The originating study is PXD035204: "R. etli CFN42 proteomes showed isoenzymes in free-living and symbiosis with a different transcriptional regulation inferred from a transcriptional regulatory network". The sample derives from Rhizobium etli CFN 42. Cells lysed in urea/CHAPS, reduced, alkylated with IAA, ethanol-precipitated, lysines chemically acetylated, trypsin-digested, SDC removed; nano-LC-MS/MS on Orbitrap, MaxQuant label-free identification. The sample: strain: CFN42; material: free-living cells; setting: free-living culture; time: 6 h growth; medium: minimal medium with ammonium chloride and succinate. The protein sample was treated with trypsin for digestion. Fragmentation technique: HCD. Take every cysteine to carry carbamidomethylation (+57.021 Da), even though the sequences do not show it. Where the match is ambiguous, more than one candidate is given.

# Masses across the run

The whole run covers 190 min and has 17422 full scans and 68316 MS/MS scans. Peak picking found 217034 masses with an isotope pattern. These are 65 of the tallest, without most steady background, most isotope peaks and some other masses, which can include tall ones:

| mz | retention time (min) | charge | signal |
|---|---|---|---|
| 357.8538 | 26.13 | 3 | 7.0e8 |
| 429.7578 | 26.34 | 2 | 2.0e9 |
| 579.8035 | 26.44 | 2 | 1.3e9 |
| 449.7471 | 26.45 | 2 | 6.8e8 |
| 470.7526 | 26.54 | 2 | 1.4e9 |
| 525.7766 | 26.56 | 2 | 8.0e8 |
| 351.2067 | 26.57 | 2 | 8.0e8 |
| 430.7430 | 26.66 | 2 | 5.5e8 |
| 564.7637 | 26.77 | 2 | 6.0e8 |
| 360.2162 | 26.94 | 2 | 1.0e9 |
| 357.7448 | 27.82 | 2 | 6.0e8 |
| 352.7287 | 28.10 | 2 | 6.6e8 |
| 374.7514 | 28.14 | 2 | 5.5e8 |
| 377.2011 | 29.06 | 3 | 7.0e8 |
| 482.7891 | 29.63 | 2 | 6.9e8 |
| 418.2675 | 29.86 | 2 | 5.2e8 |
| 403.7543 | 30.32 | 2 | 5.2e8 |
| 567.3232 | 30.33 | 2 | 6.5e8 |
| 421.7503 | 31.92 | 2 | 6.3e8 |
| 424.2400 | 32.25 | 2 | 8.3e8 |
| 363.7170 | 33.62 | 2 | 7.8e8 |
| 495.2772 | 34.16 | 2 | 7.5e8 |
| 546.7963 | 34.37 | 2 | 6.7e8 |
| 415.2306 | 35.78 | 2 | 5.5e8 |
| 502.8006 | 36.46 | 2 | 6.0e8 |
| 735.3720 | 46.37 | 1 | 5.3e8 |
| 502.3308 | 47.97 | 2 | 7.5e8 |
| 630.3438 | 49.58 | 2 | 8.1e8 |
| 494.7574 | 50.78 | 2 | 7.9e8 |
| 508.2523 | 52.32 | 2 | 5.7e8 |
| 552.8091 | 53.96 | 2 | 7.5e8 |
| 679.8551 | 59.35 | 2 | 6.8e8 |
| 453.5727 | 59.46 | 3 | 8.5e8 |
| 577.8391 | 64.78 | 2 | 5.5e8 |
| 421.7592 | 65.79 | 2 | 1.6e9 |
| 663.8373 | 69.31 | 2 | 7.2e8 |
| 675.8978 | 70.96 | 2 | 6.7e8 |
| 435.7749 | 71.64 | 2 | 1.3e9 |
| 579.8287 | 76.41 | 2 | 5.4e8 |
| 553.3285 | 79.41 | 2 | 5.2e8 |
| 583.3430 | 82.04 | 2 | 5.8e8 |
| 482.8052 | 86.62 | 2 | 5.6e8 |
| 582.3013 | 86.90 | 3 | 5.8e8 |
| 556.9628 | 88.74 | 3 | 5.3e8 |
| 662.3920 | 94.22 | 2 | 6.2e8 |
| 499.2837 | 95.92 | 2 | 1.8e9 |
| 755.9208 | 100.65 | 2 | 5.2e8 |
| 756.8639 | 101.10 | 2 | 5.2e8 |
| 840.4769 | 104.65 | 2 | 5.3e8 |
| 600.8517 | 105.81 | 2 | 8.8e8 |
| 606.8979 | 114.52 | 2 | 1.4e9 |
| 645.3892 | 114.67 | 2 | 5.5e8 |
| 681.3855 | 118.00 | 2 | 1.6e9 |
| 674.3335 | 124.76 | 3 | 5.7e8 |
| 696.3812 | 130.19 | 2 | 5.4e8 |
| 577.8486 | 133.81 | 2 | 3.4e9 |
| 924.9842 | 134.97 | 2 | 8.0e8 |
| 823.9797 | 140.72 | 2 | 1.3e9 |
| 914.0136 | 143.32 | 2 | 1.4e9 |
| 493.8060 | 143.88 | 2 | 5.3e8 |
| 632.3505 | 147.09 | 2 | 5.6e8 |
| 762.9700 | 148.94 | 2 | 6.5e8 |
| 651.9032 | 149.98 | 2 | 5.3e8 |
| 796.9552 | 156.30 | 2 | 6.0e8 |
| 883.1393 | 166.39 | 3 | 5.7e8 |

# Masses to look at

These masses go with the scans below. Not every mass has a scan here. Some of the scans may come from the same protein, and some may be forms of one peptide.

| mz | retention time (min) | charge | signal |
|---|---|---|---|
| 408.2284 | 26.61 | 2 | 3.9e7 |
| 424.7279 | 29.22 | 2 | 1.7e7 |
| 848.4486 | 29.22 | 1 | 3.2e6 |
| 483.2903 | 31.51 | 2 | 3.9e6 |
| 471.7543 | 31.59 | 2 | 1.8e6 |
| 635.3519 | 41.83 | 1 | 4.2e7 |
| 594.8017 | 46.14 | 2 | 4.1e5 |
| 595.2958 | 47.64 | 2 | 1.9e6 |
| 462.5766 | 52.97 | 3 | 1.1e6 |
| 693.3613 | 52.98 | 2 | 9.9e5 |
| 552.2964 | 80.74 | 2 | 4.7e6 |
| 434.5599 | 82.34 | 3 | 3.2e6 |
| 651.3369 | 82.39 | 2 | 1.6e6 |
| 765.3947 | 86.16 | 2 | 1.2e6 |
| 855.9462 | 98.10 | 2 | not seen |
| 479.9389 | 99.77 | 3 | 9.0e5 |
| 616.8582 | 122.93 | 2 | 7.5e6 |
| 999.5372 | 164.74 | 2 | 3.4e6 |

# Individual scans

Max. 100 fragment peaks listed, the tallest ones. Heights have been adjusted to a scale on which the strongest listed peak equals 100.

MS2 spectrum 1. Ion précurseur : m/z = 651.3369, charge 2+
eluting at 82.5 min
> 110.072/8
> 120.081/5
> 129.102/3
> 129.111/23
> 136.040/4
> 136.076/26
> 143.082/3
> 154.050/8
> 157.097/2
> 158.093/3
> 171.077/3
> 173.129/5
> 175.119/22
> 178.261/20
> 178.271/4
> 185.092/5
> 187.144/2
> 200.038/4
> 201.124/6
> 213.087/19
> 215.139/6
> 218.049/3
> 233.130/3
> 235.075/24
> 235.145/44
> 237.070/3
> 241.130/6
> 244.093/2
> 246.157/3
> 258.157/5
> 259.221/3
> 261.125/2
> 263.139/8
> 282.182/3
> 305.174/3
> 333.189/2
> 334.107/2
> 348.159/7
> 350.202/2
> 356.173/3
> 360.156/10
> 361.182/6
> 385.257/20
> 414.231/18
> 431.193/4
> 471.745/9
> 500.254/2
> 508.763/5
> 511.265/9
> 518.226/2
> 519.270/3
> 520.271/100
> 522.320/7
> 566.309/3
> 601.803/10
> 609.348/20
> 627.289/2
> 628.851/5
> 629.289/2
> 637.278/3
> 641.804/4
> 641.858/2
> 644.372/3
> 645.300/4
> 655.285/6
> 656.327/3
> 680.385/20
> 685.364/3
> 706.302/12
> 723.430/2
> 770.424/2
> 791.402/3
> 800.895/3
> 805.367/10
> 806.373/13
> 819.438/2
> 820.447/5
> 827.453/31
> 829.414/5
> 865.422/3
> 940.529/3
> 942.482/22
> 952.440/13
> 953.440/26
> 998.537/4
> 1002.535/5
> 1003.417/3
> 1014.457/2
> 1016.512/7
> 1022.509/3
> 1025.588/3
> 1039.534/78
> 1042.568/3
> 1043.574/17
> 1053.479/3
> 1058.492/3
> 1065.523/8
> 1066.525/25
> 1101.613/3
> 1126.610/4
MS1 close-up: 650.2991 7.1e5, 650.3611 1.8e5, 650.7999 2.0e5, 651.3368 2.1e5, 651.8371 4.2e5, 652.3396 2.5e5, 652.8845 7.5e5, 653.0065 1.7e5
Match: VYPDFASHPLR (prob. 99%)
Source protein: Adenine deaminase (RHE_CH00197, Q2KDR5) (or a close relative)
Fragment matches:
- 110.07: Imm-H
- 120.08: Imm-F
- 136.08: Imm-Y
- 158.09: y1-NH3
- 175.12: y1
- 185.09: PD-CO internal
- 213.09: PD internal
- 233.13: YP-CO internal
- 235.15: a2
- 261.13: YP internal
- 263.14: b2
- 305.17: y5²⁺
- 360.16: PDF internal
- 385.26: y3
- 414.23: y7²⁺
- 431.19: PDFA internal
- 471.75: y8²⁺
- 511.27: y9-H2O²⁺
- 518.23: PDFAS internal
- 520.27: y9²⁺
- 522.32: y4
- 601.80: y10²⁺
- 609.35: y5
- 655.29: PDFASH internal
- 680.39: y6
- 827.45: y7
- 942.48: y8
- 1022.51: y9-NH3
- 1039.53: y9

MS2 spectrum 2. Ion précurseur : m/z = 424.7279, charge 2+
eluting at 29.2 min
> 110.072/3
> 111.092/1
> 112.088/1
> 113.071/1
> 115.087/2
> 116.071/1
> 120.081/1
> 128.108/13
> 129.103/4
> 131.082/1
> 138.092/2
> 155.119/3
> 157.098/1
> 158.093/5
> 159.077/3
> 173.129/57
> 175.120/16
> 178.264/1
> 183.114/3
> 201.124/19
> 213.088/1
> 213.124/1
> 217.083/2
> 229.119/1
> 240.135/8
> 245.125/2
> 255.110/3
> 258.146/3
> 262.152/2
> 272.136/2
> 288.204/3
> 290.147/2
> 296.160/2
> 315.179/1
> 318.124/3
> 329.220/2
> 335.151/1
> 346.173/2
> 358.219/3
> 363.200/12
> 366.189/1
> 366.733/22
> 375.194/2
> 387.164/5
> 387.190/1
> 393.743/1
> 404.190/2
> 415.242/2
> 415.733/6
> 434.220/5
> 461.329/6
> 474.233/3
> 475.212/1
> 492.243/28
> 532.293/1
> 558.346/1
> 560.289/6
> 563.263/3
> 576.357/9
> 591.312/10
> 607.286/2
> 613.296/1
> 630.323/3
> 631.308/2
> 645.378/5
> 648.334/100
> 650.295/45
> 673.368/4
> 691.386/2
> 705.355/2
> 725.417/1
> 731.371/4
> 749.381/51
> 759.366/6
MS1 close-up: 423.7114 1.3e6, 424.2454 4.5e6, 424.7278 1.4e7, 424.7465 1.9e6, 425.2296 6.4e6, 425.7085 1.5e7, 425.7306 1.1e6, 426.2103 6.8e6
Match: VTGVETSR (prob. 99%)
Source protein: Sarcosine oxidase subunit beta (soxBch, Q2K478)
Fragment matches:
- 112.09: Imm-R-NH3
- 129.10: GV-CO internal
- 131.08: TG-CO internal
- 157.10: GV internal
- 158.09: y1-NH3
- 159.08: TG internal
- 173.13: a2
- 175.12: y1
- 183.11: b2-H2O
- 201.12: b2
- 229.12: VE internal
- 240.14: b3-H2O
- 245.13: y2-NH3
- 258.15: b3
- 262.15: y2
- 296.16: y5²⁺
- 346.17: y3-NH3
- 363.20: y3
- 366.19: y7-H2O²⁺
- 375.19: y7²⁺
- 387.19: TGVE internal
- 474.23: y4-H2O
- 475.21: y4-NH3
- 492.24: y4
- 591.31: y5
- 630.32: y6-H2O
- 631.31: y6-NH3
- 648.33: y6
- 731.37: y7-H2O
- 749.38: y7

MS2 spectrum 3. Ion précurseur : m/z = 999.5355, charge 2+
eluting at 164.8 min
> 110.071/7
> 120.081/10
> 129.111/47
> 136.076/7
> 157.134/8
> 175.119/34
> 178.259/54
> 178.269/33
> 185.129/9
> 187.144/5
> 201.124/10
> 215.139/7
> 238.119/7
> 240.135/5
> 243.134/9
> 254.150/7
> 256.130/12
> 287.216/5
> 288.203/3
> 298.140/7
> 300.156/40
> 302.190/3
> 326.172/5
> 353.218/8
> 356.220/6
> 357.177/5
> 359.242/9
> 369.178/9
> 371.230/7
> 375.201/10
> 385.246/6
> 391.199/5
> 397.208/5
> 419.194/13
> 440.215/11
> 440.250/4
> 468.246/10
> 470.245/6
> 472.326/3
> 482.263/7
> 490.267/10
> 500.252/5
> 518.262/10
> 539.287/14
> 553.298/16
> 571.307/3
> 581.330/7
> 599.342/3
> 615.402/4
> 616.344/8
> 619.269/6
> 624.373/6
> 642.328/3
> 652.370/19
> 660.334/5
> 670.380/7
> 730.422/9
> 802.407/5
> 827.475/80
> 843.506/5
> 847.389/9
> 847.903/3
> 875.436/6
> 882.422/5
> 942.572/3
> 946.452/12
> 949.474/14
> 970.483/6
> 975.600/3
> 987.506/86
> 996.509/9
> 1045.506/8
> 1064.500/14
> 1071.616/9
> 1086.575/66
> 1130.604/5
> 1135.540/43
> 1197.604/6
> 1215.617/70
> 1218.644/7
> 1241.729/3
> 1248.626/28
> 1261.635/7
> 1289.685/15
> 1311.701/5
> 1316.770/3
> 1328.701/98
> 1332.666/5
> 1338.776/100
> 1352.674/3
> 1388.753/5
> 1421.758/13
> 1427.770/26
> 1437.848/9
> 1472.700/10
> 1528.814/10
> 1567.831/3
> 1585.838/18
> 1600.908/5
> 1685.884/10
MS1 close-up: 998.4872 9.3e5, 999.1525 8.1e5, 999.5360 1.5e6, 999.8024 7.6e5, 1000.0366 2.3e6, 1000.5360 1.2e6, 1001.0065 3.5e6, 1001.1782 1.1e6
Match: LADLGTVLEVCPGSNIALR (prob. 99%)
Source protein: Adenine deaminase (RHE_CH00197, Q2KDR5) (or a close relative)
Fragment matches:
- 157.13: a2
- 175.12: y1
- 185.13: b2
- 201.12: TV internal
- 215.14: LE-CO internal
- 243.13: LE internal
- 288.20: y2
- 300.16: b3
- 357.18: ADLG internal
- 359.24: y3
- 371.23: LGTV internal
- 472.33: y4
- 553.30: b6-H2O
- 571.31: b6
- 652.37: b7-H2O
- 670.38: b7
- 730.42: y7
- 827.48: y8
- 970.48: y9-NH3
- 987.51: y9
- 1086.58: y10
- 1197.60: y11-H2O
- 1215.62: y11
- 1328.70: y12
- 1427.77: y13
- 1528.81: y14
- 1567.83: y15-H2O
- 1585.84: y15

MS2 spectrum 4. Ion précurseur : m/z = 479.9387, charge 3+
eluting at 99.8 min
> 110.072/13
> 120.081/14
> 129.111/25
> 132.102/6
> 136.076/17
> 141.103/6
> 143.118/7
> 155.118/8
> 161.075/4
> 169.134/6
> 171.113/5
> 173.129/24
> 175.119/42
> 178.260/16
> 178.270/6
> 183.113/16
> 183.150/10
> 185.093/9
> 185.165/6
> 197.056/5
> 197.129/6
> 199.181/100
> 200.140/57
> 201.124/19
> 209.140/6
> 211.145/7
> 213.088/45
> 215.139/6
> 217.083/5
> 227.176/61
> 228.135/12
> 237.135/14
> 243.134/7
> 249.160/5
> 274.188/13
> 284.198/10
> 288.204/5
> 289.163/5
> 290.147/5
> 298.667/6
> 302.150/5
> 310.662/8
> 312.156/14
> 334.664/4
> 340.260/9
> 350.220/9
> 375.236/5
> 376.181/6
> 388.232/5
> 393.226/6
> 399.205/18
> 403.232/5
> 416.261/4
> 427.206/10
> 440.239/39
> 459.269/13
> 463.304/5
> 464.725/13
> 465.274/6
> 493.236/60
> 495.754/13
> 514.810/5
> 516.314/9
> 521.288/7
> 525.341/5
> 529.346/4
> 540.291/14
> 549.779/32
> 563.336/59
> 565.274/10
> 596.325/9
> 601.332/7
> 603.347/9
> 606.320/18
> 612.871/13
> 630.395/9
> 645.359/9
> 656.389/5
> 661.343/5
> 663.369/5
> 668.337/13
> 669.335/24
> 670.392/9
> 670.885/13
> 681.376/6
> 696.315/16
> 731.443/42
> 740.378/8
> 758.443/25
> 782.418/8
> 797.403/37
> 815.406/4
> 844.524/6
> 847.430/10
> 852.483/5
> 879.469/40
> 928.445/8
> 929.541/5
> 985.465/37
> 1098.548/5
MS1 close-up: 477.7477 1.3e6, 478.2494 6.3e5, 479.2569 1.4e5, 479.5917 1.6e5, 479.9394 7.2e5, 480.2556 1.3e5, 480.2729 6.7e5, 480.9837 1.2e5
Match: LLLLGMGGSHAVNR (prob. 65%) or LLLIGMGGSHAVNR (prob. 35%)
Source protein: Glutamine--fructose-6-phosphate aminotransferase [isomerizing] (RHE_CH03377, Q2K4U6)
Fragment matches, taking the likeliest candidate:
- 110.07: Imm-H
- 175.12: y1
- 199.18: a2
- 227.18: b2
- 284.20: LLG internal
- 289.16: y2
- 298.67: y5²⁺
- 340.26: b3
- 388.23: y3
- 399.21: y8²⁺
- 459.27: y4
- 464.73: y9²⁺
- 493.24: y10²⁺
- 549.78: y11²⁺
- 596.33: y5
- 606.32: y12²⁺
- 740.38: y7
- 797.40: y8
- 928.45: y9
- 985.47: y10
- 1098.55: y11
Probably co-isolated: NILSEPLEIHDR, 3+, precursor 479.26. Ions: b2 228.14, y2 290.15, y3 427.21, y4 540.29, y5 669.34, y6 782.42, y7 879.47

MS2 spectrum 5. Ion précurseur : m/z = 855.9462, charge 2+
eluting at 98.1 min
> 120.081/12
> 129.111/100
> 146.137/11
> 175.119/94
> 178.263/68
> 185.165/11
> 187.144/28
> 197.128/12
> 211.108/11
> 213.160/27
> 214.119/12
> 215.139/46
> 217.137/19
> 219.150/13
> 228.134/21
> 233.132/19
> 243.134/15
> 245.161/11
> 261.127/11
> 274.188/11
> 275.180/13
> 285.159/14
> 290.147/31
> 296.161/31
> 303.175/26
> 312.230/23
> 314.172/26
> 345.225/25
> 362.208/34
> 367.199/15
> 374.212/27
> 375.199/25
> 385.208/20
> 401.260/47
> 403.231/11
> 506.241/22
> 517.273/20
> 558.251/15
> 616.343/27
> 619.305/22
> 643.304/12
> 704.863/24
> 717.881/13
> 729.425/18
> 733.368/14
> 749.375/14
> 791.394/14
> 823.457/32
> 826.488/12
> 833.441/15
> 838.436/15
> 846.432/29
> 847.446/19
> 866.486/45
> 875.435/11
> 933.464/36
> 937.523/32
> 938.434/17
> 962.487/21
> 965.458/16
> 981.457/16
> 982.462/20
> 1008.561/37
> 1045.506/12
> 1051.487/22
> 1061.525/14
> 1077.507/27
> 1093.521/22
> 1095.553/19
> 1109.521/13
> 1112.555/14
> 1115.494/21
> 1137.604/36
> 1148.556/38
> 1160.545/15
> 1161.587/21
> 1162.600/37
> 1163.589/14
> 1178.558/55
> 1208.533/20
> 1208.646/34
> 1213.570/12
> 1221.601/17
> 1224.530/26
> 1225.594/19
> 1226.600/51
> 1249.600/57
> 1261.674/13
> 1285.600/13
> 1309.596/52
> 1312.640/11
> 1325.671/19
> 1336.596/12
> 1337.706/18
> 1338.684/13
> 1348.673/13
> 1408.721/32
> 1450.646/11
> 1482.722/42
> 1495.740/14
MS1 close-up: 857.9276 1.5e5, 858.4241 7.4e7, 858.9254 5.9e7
Match: TIFVTSQSGESAEVVR as its M+1 isotope (prob. 90%)
Source protein: Glutamine--fructose-6-phosphate aminotransferase [isomerizing] (RHE_CH03377, Q2K4U6)
Fragment matches:
- 120.08: Imm-F
- 175.12: y1
- 187.14: a2
- 197.13: b2-H2O
- 215.14: b2
- 274.19: y2
- 362.21: b3
- 846.43: y8
- 933.46: y9
- 1061.53: y10
- 1148.56: y11
- 1249.60: y12
- 1348.67: y13
- 1495.74: y14

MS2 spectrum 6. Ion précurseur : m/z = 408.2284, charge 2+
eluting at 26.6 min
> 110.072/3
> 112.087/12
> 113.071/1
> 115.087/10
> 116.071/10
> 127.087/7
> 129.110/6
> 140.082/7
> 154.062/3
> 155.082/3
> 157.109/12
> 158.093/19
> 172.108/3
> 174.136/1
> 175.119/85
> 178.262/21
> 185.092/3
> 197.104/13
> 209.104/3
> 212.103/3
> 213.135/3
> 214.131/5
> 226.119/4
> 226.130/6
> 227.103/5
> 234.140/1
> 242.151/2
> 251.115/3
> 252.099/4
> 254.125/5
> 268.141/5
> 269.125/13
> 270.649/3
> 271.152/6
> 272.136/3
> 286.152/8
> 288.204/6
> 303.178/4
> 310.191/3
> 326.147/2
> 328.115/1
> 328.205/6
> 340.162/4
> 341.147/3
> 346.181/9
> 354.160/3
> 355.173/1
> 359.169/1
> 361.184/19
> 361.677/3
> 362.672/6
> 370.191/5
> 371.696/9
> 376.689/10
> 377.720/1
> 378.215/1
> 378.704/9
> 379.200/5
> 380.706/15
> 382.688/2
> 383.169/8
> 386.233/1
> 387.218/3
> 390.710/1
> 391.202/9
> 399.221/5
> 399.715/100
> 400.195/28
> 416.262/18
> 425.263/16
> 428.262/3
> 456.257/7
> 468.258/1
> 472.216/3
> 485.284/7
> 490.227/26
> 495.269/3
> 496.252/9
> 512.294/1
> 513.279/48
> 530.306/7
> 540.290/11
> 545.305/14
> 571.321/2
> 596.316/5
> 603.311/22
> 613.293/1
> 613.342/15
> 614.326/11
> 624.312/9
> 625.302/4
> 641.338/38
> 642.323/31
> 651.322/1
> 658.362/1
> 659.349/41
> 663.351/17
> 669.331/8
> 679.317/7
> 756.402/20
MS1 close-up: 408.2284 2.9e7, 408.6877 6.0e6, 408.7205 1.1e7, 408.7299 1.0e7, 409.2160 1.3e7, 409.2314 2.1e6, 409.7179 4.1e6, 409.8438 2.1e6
Match: no confident match

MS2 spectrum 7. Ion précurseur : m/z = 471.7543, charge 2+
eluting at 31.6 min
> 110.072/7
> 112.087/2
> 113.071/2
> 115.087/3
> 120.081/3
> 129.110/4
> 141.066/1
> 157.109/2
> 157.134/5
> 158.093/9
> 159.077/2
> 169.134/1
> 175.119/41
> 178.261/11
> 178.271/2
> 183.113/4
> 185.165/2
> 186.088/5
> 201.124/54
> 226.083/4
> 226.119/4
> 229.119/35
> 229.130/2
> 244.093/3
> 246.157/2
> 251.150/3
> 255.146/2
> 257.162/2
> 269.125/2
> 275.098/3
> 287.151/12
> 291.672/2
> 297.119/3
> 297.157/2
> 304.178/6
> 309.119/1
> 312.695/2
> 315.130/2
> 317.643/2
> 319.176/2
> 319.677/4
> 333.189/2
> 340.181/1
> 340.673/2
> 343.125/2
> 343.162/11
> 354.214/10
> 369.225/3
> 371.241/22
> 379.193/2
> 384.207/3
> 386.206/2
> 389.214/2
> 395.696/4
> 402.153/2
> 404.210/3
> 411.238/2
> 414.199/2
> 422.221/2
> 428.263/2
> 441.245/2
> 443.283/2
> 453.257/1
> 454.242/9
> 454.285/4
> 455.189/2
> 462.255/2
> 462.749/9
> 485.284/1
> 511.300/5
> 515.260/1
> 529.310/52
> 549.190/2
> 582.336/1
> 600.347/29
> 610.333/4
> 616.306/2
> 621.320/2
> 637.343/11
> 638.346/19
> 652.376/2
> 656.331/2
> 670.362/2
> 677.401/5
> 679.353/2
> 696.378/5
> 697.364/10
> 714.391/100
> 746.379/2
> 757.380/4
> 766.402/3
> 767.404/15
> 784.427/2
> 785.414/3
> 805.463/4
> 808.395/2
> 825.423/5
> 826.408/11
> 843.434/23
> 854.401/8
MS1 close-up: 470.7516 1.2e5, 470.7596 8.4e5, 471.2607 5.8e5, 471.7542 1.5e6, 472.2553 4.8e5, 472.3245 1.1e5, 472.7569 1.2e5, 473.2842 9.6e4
Match: VENAGTPVR (prob. 99%)
Source protein: Glutamine--fructose-6-phosphate aminotransferase [isomerizing] (RHE_CH03377, Q2K4U6)
Fragment matches:
- 112.09: Imm-R-NH3
- 141.07: GT-H2O internal
- 157.11: y1-H2O
- 158.09: y1-NH3
- 159.08: GT internal
- 175.12: y1
- 186.09: NA internal
- 201.12: a2
- 226.08: EN-H2O internal
- 229.12: b2
- 244.09: EN internal
- 257.16: y2-NH3
- 291.67: y6-H2O²⁺
- 297.12: ENA-H2O internal
- 315.13: ENA internal
- 343.16: b3
- 354.21: y3-NH3
- 371.24: y3
- 386.21: a4
- 414.20: b4
- 422.22: y8²⁺
- 462.75: prec-H2O²⁺
- 511.30: y5-H2O
- 529.31: y5
- 582.34: y6-H2O
- 600.35: y6
- 696.38: y7-H2O
- 697.36: y7-NH3
- 714.39: y7
- 825.42: y8-H2O
- 826.41: y8-NH3
- 843.43: y8

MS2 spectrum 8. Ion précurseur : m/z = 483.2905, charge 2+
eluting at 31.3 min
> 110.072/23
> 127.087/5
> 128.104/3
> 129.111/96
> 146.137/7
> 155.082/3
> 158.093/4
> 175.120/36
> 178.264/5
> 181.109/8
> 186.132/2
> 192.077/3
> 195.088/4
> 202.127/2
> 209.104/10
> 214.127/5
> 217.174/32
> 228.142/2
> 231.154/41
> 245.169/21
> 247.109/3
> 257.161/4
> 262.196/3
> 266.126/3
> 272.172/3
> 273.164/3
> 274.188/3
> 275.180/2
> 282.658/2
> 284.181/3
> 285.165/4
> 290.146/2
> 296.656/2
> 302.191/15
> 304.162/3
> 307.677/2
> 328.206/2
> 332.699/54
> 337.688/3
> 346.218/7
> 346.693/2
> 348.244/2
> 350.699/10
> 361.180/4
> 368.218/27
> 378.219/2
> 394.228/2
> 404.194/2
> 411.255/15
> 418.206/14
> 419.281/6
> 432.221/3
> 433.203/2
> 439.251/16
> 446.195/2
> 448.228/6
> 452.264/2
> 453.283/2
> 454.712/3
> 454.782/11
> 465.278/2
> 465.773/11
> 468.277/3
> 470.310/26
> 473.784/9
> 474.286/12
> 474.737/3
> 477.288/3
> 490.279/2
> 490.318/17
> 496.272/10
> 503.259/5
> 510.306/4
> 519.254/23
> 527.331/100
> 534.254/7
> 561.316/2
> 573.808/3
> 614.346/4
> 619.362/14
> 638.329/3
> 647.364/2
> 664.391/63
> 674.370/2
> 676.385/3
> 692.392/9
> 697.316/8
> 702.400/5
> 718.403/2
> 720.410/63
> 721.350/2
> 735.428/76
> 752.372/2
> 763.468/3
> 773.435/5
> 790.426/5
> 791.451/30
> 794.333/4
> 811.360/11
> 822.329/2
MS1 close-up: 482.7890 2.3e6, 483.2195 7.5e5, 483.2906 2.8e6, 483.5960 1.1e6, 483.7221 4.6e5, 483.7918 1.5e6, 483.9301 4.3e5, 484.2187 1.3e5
Match: no reliable match

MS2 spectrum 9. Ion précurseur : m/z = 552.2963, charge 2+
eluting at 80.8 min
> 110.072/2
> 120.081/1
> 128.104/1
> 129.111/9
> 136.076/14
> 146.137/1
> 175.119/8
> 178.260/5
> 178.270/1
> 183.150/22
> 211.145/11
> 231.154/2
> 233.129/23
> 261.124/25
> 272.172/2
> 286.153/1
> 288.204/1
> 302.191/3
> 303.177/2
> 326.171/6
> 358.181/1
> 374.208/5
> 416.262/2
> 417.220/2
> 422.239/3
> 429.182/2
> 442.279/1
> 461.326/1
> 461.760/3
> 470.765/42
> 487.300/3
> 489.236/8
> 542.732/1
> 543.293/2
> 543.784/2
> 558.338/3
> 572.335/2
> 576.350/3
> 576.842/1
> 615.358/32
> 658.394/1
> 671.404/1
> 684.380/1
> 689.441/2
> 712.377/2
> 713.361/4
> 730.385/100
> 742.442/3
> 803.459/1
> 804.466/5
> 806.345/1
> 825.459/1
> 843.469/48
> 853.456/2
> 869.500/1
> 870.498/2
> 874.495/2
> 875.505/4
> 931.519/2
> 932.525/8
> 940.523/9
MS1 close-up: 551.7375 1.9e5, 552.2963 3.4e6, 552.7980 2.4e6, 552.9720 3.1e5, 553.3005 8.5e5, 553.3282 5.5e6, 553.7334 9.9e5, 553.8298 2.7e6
Match: YPIN(+0.98)GAALQR (prob. 99%)
Source protein: Sarcosine oxidase subunit beta (soxBch, Q2K478)
Fragment matches:
- 136.08: Imm-Y
- 175.12: y1
- 183.15: PI-CO internal
- 211.15: PI internal
- 233.13: a2
- 261.12: b2
- 286.15: y2-NH3
- 303.18: y2
- 326.17: PIN(+0.98) internal
- 374.21: b3
- 416.26: y3
- 422.24: y8²⁺
- 470.77: y9²⁺
- 487.30: y4
- 489.24: b4
- 543.29: prec-H2O²⁺
- 543.78: prec-NH3²⁺
- 558.34: y5
- 615.36: y6
- 713.36: y7-NH3
- 730.39: y7
- 843.47: y8
- 940.52: y9

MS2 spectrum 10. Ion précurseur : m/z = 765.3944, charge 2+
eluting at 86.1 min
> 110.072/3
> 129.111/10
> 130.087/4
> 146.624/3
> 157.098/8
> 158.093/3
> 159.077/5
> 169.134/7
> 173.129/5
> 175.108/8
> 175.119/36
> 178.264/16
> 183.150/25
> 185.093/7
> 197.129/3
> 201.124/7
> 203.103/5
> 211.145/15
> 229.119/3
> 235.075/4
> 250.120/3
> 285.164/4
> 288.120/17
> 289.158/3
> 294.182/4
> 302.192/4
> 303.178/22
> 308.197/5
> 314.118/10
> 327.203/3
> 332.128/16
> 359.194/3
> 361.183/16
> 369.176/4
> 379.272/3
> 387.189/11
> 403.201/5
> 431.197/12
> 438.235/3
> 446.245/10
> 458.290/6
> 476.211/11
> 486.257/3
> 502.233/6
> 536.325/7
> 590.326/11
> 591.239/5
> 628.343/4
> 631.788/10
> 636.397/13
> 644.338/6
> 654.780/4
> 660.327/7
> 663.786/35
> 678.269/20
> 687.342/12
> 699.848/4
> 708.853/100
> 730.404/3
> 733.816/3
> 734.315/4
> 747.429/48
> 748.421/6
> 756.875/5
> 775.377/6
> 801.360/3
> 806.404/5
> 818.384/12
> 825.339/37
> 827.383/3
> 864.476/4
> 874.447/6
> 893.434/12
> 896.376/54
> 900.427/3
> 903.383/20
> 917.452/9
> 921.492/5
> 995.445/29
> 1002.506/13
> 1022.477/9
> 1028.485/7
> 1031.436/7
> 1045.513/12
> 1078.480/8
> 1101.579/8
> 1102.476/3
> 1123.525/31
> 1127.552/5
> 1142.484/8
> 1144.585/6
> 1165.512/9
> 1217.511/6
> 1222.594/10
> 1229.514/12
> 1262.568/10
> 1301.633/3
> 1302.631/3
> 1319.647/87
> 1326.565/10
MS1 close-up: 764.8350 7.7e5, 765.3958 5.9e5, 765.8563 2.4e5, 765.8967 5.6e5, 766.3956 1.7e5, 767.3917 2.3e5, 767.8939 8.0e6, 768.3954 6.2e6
Match: LPPVTESTDSITNR (prob. 99%)
Source protein: Hypothetical conserved protein (RHE_CH03772, Q2K3R5)
Fragment matches:
- 158.09: y1-NH3
- 175.12: y1
- 183.15: a2
- 211.15: b2
- 294.18: PPV internal
- 308.20: b3
- 590.33: y5
- 660.33: y12²⁺
- 687.34: y6-H2O
- 699.85: y13-H2O²⁺
- 708.85: y13²⁺
- 756.88: prec-NH3²⁺
- 806.40: y7
- 893.43: y8
- 1022.48: y9
- 1123.53: y10
- 1222.59: y11
- 1301.63: y12-H2O
- 1302.63: y12-NH3
- 1319.65: y12

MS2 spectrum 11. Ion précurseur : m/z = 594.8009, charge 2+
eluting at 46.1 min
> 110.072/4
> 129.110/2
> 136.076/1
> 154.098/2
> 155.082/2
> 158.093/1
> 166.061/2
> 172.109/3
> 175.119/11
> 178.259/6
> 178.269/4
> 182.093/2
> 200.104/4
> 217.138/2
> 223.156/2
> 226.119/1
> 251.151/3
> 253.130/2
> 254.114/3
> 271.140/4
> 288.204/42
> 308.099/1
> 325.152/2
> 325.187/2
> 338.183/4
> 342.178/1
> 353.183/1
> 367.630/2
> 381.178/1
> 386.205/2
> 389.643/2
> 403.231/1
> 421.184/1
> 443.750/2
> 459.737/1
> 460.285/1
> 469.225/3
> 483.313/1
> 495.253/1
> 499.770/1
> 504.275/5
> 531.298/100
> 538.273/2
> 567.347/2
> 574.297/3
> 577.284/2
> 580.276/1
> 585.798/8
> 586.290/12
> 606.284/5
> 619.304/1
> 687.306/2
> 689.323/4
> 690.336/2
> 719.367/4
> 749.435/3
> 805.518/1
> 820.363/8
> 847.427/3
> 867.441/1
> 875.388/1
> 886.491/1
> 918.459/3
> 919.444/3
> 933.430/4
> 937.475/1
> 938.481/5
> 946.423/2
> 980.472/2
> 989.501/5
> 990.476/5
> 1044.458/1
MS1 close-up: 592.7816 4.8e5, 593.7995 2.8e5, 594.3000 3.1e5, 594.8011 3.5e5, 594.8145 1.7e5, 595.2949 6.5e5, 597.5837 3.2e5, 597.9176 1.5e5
Match: QAAAQLHMYR (prob. 99%)
Source protein: Hypothetical conserved protein (RHE_CH03772, Q2K3R5)
Fragment matches:
- 110.07: Imm-H
- 136.08: Imm-Y
- 158.09: y1-NH3
- 172.11: a2
- 175.12: y1
- 182.09: b2-H2O
- 200.10: b2
- 253.13: b3-H2O
- 254.11: b3-NH3
- 271.14: b3
- 325.15: b4-NH3
- 338.18: y2
- 342.18: b4
- 459.74: y7²⁺
- 469.23: y3
- 495.25: y8²⁺
- 585.80: prec-H2O²⁺
- 586.29: prec-NH3²⁺
- 606.28: y4
- 719.37: y5
- 847.43: y6
- 918.46: y7
- 989.50: y8

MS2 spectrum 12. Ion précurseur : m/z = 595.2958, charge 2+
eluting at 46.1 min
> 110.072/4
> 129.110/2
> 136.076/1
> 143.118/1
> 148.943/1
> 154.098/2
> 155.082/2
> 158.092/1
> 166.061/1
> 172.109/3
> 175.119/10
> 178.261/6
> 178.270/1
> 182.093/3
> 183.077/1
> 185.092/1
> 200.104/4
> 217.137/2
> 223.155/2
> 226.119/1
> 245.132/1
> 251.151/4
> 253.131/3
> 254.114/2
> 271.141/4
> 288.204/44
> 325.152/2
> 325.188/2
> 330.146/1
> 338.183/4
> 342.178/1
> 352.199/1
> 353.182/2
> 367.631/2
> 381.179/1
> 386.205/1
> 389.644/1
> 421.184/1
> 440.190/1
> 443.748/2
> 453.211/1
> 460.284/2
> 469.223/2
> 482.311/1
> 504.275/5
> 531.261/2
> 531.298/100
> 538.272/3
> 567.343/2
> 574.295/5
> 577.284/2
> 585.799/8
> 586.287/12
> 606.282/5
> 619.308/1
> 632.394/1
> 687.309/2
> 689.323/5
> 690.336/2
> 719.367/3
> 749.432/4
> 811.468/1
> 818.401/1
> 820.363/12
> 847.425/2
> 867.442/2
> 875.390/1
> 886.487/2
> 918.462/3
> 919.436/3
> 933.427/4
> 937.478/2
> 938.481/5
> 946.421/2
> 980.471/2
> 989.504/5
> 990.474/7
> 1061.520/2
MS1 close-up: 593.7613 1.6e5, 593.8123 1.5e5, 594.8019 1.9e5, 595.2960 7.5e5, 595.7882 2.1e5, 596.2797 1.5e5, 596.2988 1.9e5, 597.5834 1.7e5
Compared with scan 11, the neutral mass is about 0.99 Da heavier. The peaks in common include scan 11's b2, b3, b4, y1, y2, y3, y4 and y5.
Match: QAAAQ(+0.98)LHMYR (prob. 60%) or QAAAQLHMYR as its M+1 isotope (prob. 35%)
Source protein: Hypothetical conserved protein (RHE_CH03772, Q2K3R5)
Fragment matches, taking the likeliest candidate:
- 110.07: Imm-H
- 136.08: Imm-Y
- 158.09: y1-NH3
- 172.11: a2
- 175.12: y1
- 182.09: b2-H2O
- 183.08: b2-NH3
- 200.10: b2
- 253.13: b3-H2O
- 254.11: b3-NH3
- 271.14: b3
- 325.15: b4-NH3
- 338.18: y2
- 342.18: b4
- 453.21: b5-H2O
- 469.22: y3
- 531.26: y9²⁺
- 586.29: prec-H2O²⁺
- 606.28: y4
- 719.37: y5
- 1061.52: y9

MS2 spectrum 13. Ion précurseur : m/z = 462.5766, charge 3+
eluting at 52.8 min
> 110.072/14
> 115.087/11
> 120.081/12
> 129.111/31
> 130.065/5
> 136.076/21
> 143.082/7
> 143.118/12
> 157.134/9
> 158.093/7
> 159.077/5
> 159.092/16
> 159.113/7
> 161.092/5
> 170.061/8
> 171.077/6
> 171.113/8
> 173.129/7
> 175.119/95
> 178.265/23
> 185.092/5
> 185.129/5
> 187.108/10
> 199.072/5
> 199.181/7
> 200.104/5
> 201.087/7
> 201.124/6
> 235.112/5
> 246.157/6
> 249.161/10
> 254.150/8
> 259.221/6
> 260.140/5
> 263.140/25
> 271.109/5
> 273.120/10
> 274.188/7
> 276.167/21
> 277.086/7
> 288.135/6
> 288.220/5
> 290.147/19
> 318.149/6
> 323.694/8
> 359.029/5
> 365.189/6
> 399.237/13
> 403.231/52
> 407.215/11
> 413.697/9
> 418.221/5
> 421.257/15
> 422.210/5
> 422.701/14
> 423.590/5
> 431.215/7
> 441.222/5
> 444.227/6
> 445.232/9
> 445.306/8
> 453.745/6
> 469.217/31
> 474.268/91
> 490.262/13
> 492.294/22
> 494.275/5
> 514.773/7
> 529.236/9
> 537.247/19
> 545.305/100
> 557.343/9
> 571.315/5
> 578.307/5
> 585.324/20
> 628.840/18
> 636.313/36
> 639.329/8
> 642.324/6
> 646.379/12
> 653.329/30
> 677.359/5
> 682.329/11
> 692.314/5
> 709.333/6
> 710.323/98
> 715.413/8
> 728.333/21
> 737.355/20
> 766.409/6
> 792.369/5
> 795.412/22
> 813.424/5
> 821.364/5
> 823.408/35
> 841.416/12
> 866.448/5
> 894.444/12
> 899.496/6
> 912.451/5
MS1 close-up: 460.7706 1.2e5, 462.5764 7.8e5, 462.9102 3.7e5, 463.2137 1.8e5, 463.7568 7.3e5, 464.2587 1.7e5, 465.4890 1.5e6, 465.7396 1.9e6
Match: ESNRPSGLAAIDR (prob. 99%)
Source protein: Glutamine--fructose-6-phosphate aminotransferase [isomerizing] (RHE_CH03377, Q2K4U6)
Fragment matches:
- 115.09: AA-CO internal
- 143.08: AA internal
- 143.12: GL-CO internal
- 157.13: LA-CO internal
- 158.09: y1-NH3
- 171.11: GL internal
- 175.12: y1
- 185.09: PS internal
- 185.13: LA internal
- 199.07: b2-H2O
- 235.11: b4-H2O²⁺
- 273.12: y2-NH3
- 290.15: y2
- 403.23: y3
- 469.22: b4-H2O
- 474.27: y4
- 545.31: y5
- 585.32: y11²⁺
- 628.84: y12²⁺
- 710.32: b7-H2O
- 715.41: y7
- 728.33: b7
- 813.42: a8
- 823.41: b8-H2O
- 841.42: b8
- 894.44: b9-H2O
- 899.50: y9
- 912.45: b9

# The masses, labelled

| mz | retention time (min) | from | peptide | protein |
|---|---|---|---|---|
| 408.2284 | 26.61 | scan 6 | unknown | - |
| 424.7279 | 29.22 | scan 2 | VTGVETSR | soxBch |
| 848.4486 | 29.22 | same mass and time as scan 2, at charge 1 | VTGVETSR | soxBch |
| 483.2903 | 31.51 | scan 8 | unknown | - |
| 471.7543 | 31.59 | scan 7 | VENAGTPVR | Glutamine--fructose-6-phosphate aminotransferase [isomerizing] (Q2K4U6) |
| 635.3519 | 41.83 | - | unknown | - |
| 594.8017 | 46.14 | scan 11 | QAAAQLHMYR | Hypothetical conserved protein (Q2K3R5) |
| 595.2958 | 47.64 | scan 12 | QAAAQ(+0.98)LHMYR (uncertain) | Hypothetical conserved protein (Q2K3R5) |
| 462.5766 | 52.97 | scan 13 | ESNRPSGLAAIDR | Glutamine--fructose-6-phosphate aminotransferase [isomerizing] (Q2K4U6) |
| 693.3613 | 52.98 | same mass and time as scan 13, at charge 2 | ESNRPSGLAAIDR | Glutamine--fructose-6-phosphate aminotransferase [isomerizing] (Q2K4U6) |
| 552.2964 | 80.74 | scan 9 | YPIN(+0.98)GAALQR | soxBch |
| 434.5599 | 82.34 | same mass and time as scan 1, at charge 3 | VYPDFASHPLR | RHE_CH00197 (or a close relative) |
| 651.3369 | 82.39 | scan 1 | VYPDFASHPLR | RHE_CH00197 (or a close relative) |
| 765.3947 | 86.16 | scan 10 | LPPVTESTDSITNR | Hypothetical conserved protein (Q2K3R5) |
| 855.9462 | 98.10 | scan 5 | TIFVTSQSGESAEVVR as its M+1 isotope | Glutamine--fructose-6-phosphate aminotransferase [isomerizing] (Q2K4U6) |
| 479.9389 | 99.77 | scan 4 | LLLLGMGGSHAVNR (I or L uncertain) | Glutamine--fructose-6-phosphate aminotransferase [isomerizing] (Q2K4U6) |
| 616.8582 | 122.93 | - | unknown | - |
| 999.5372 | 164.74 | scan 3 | LADLGTVLEVCPGSNIALR | RHE_CH00197 (or a close relative) |

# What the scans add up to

- Scans 1 and 3: 2 peptides of Adenine deaminase (RHE_CH00197, Q2KDR5). These scans cover residues 227-256 of its 322 residues. Each could also come from a close relative.
- Scans 2 and 9: 2 peptides of Sarcosine oxidase subunit beta (soxBch, Q2K478). These scans cover residues 168-177 and 219-226 of its 417 residues.
- Scans 4, 5, 7 and 13: 4 peptides of Glutamine--fructose-6-phosphate aminotransferase [isomerizing] (RHE_CH03377, Q2K4U6). These scans cover residues 6-18, 51-64, 96-111 and 324-332 of its 340 residues.
- Scans 10, 11 and 12: 2 peptides of Hypothetical conserved protein (RHE_CH03772, Q2K3R5). These scans cover residues 4-17 and 396-405 of its 425 residues.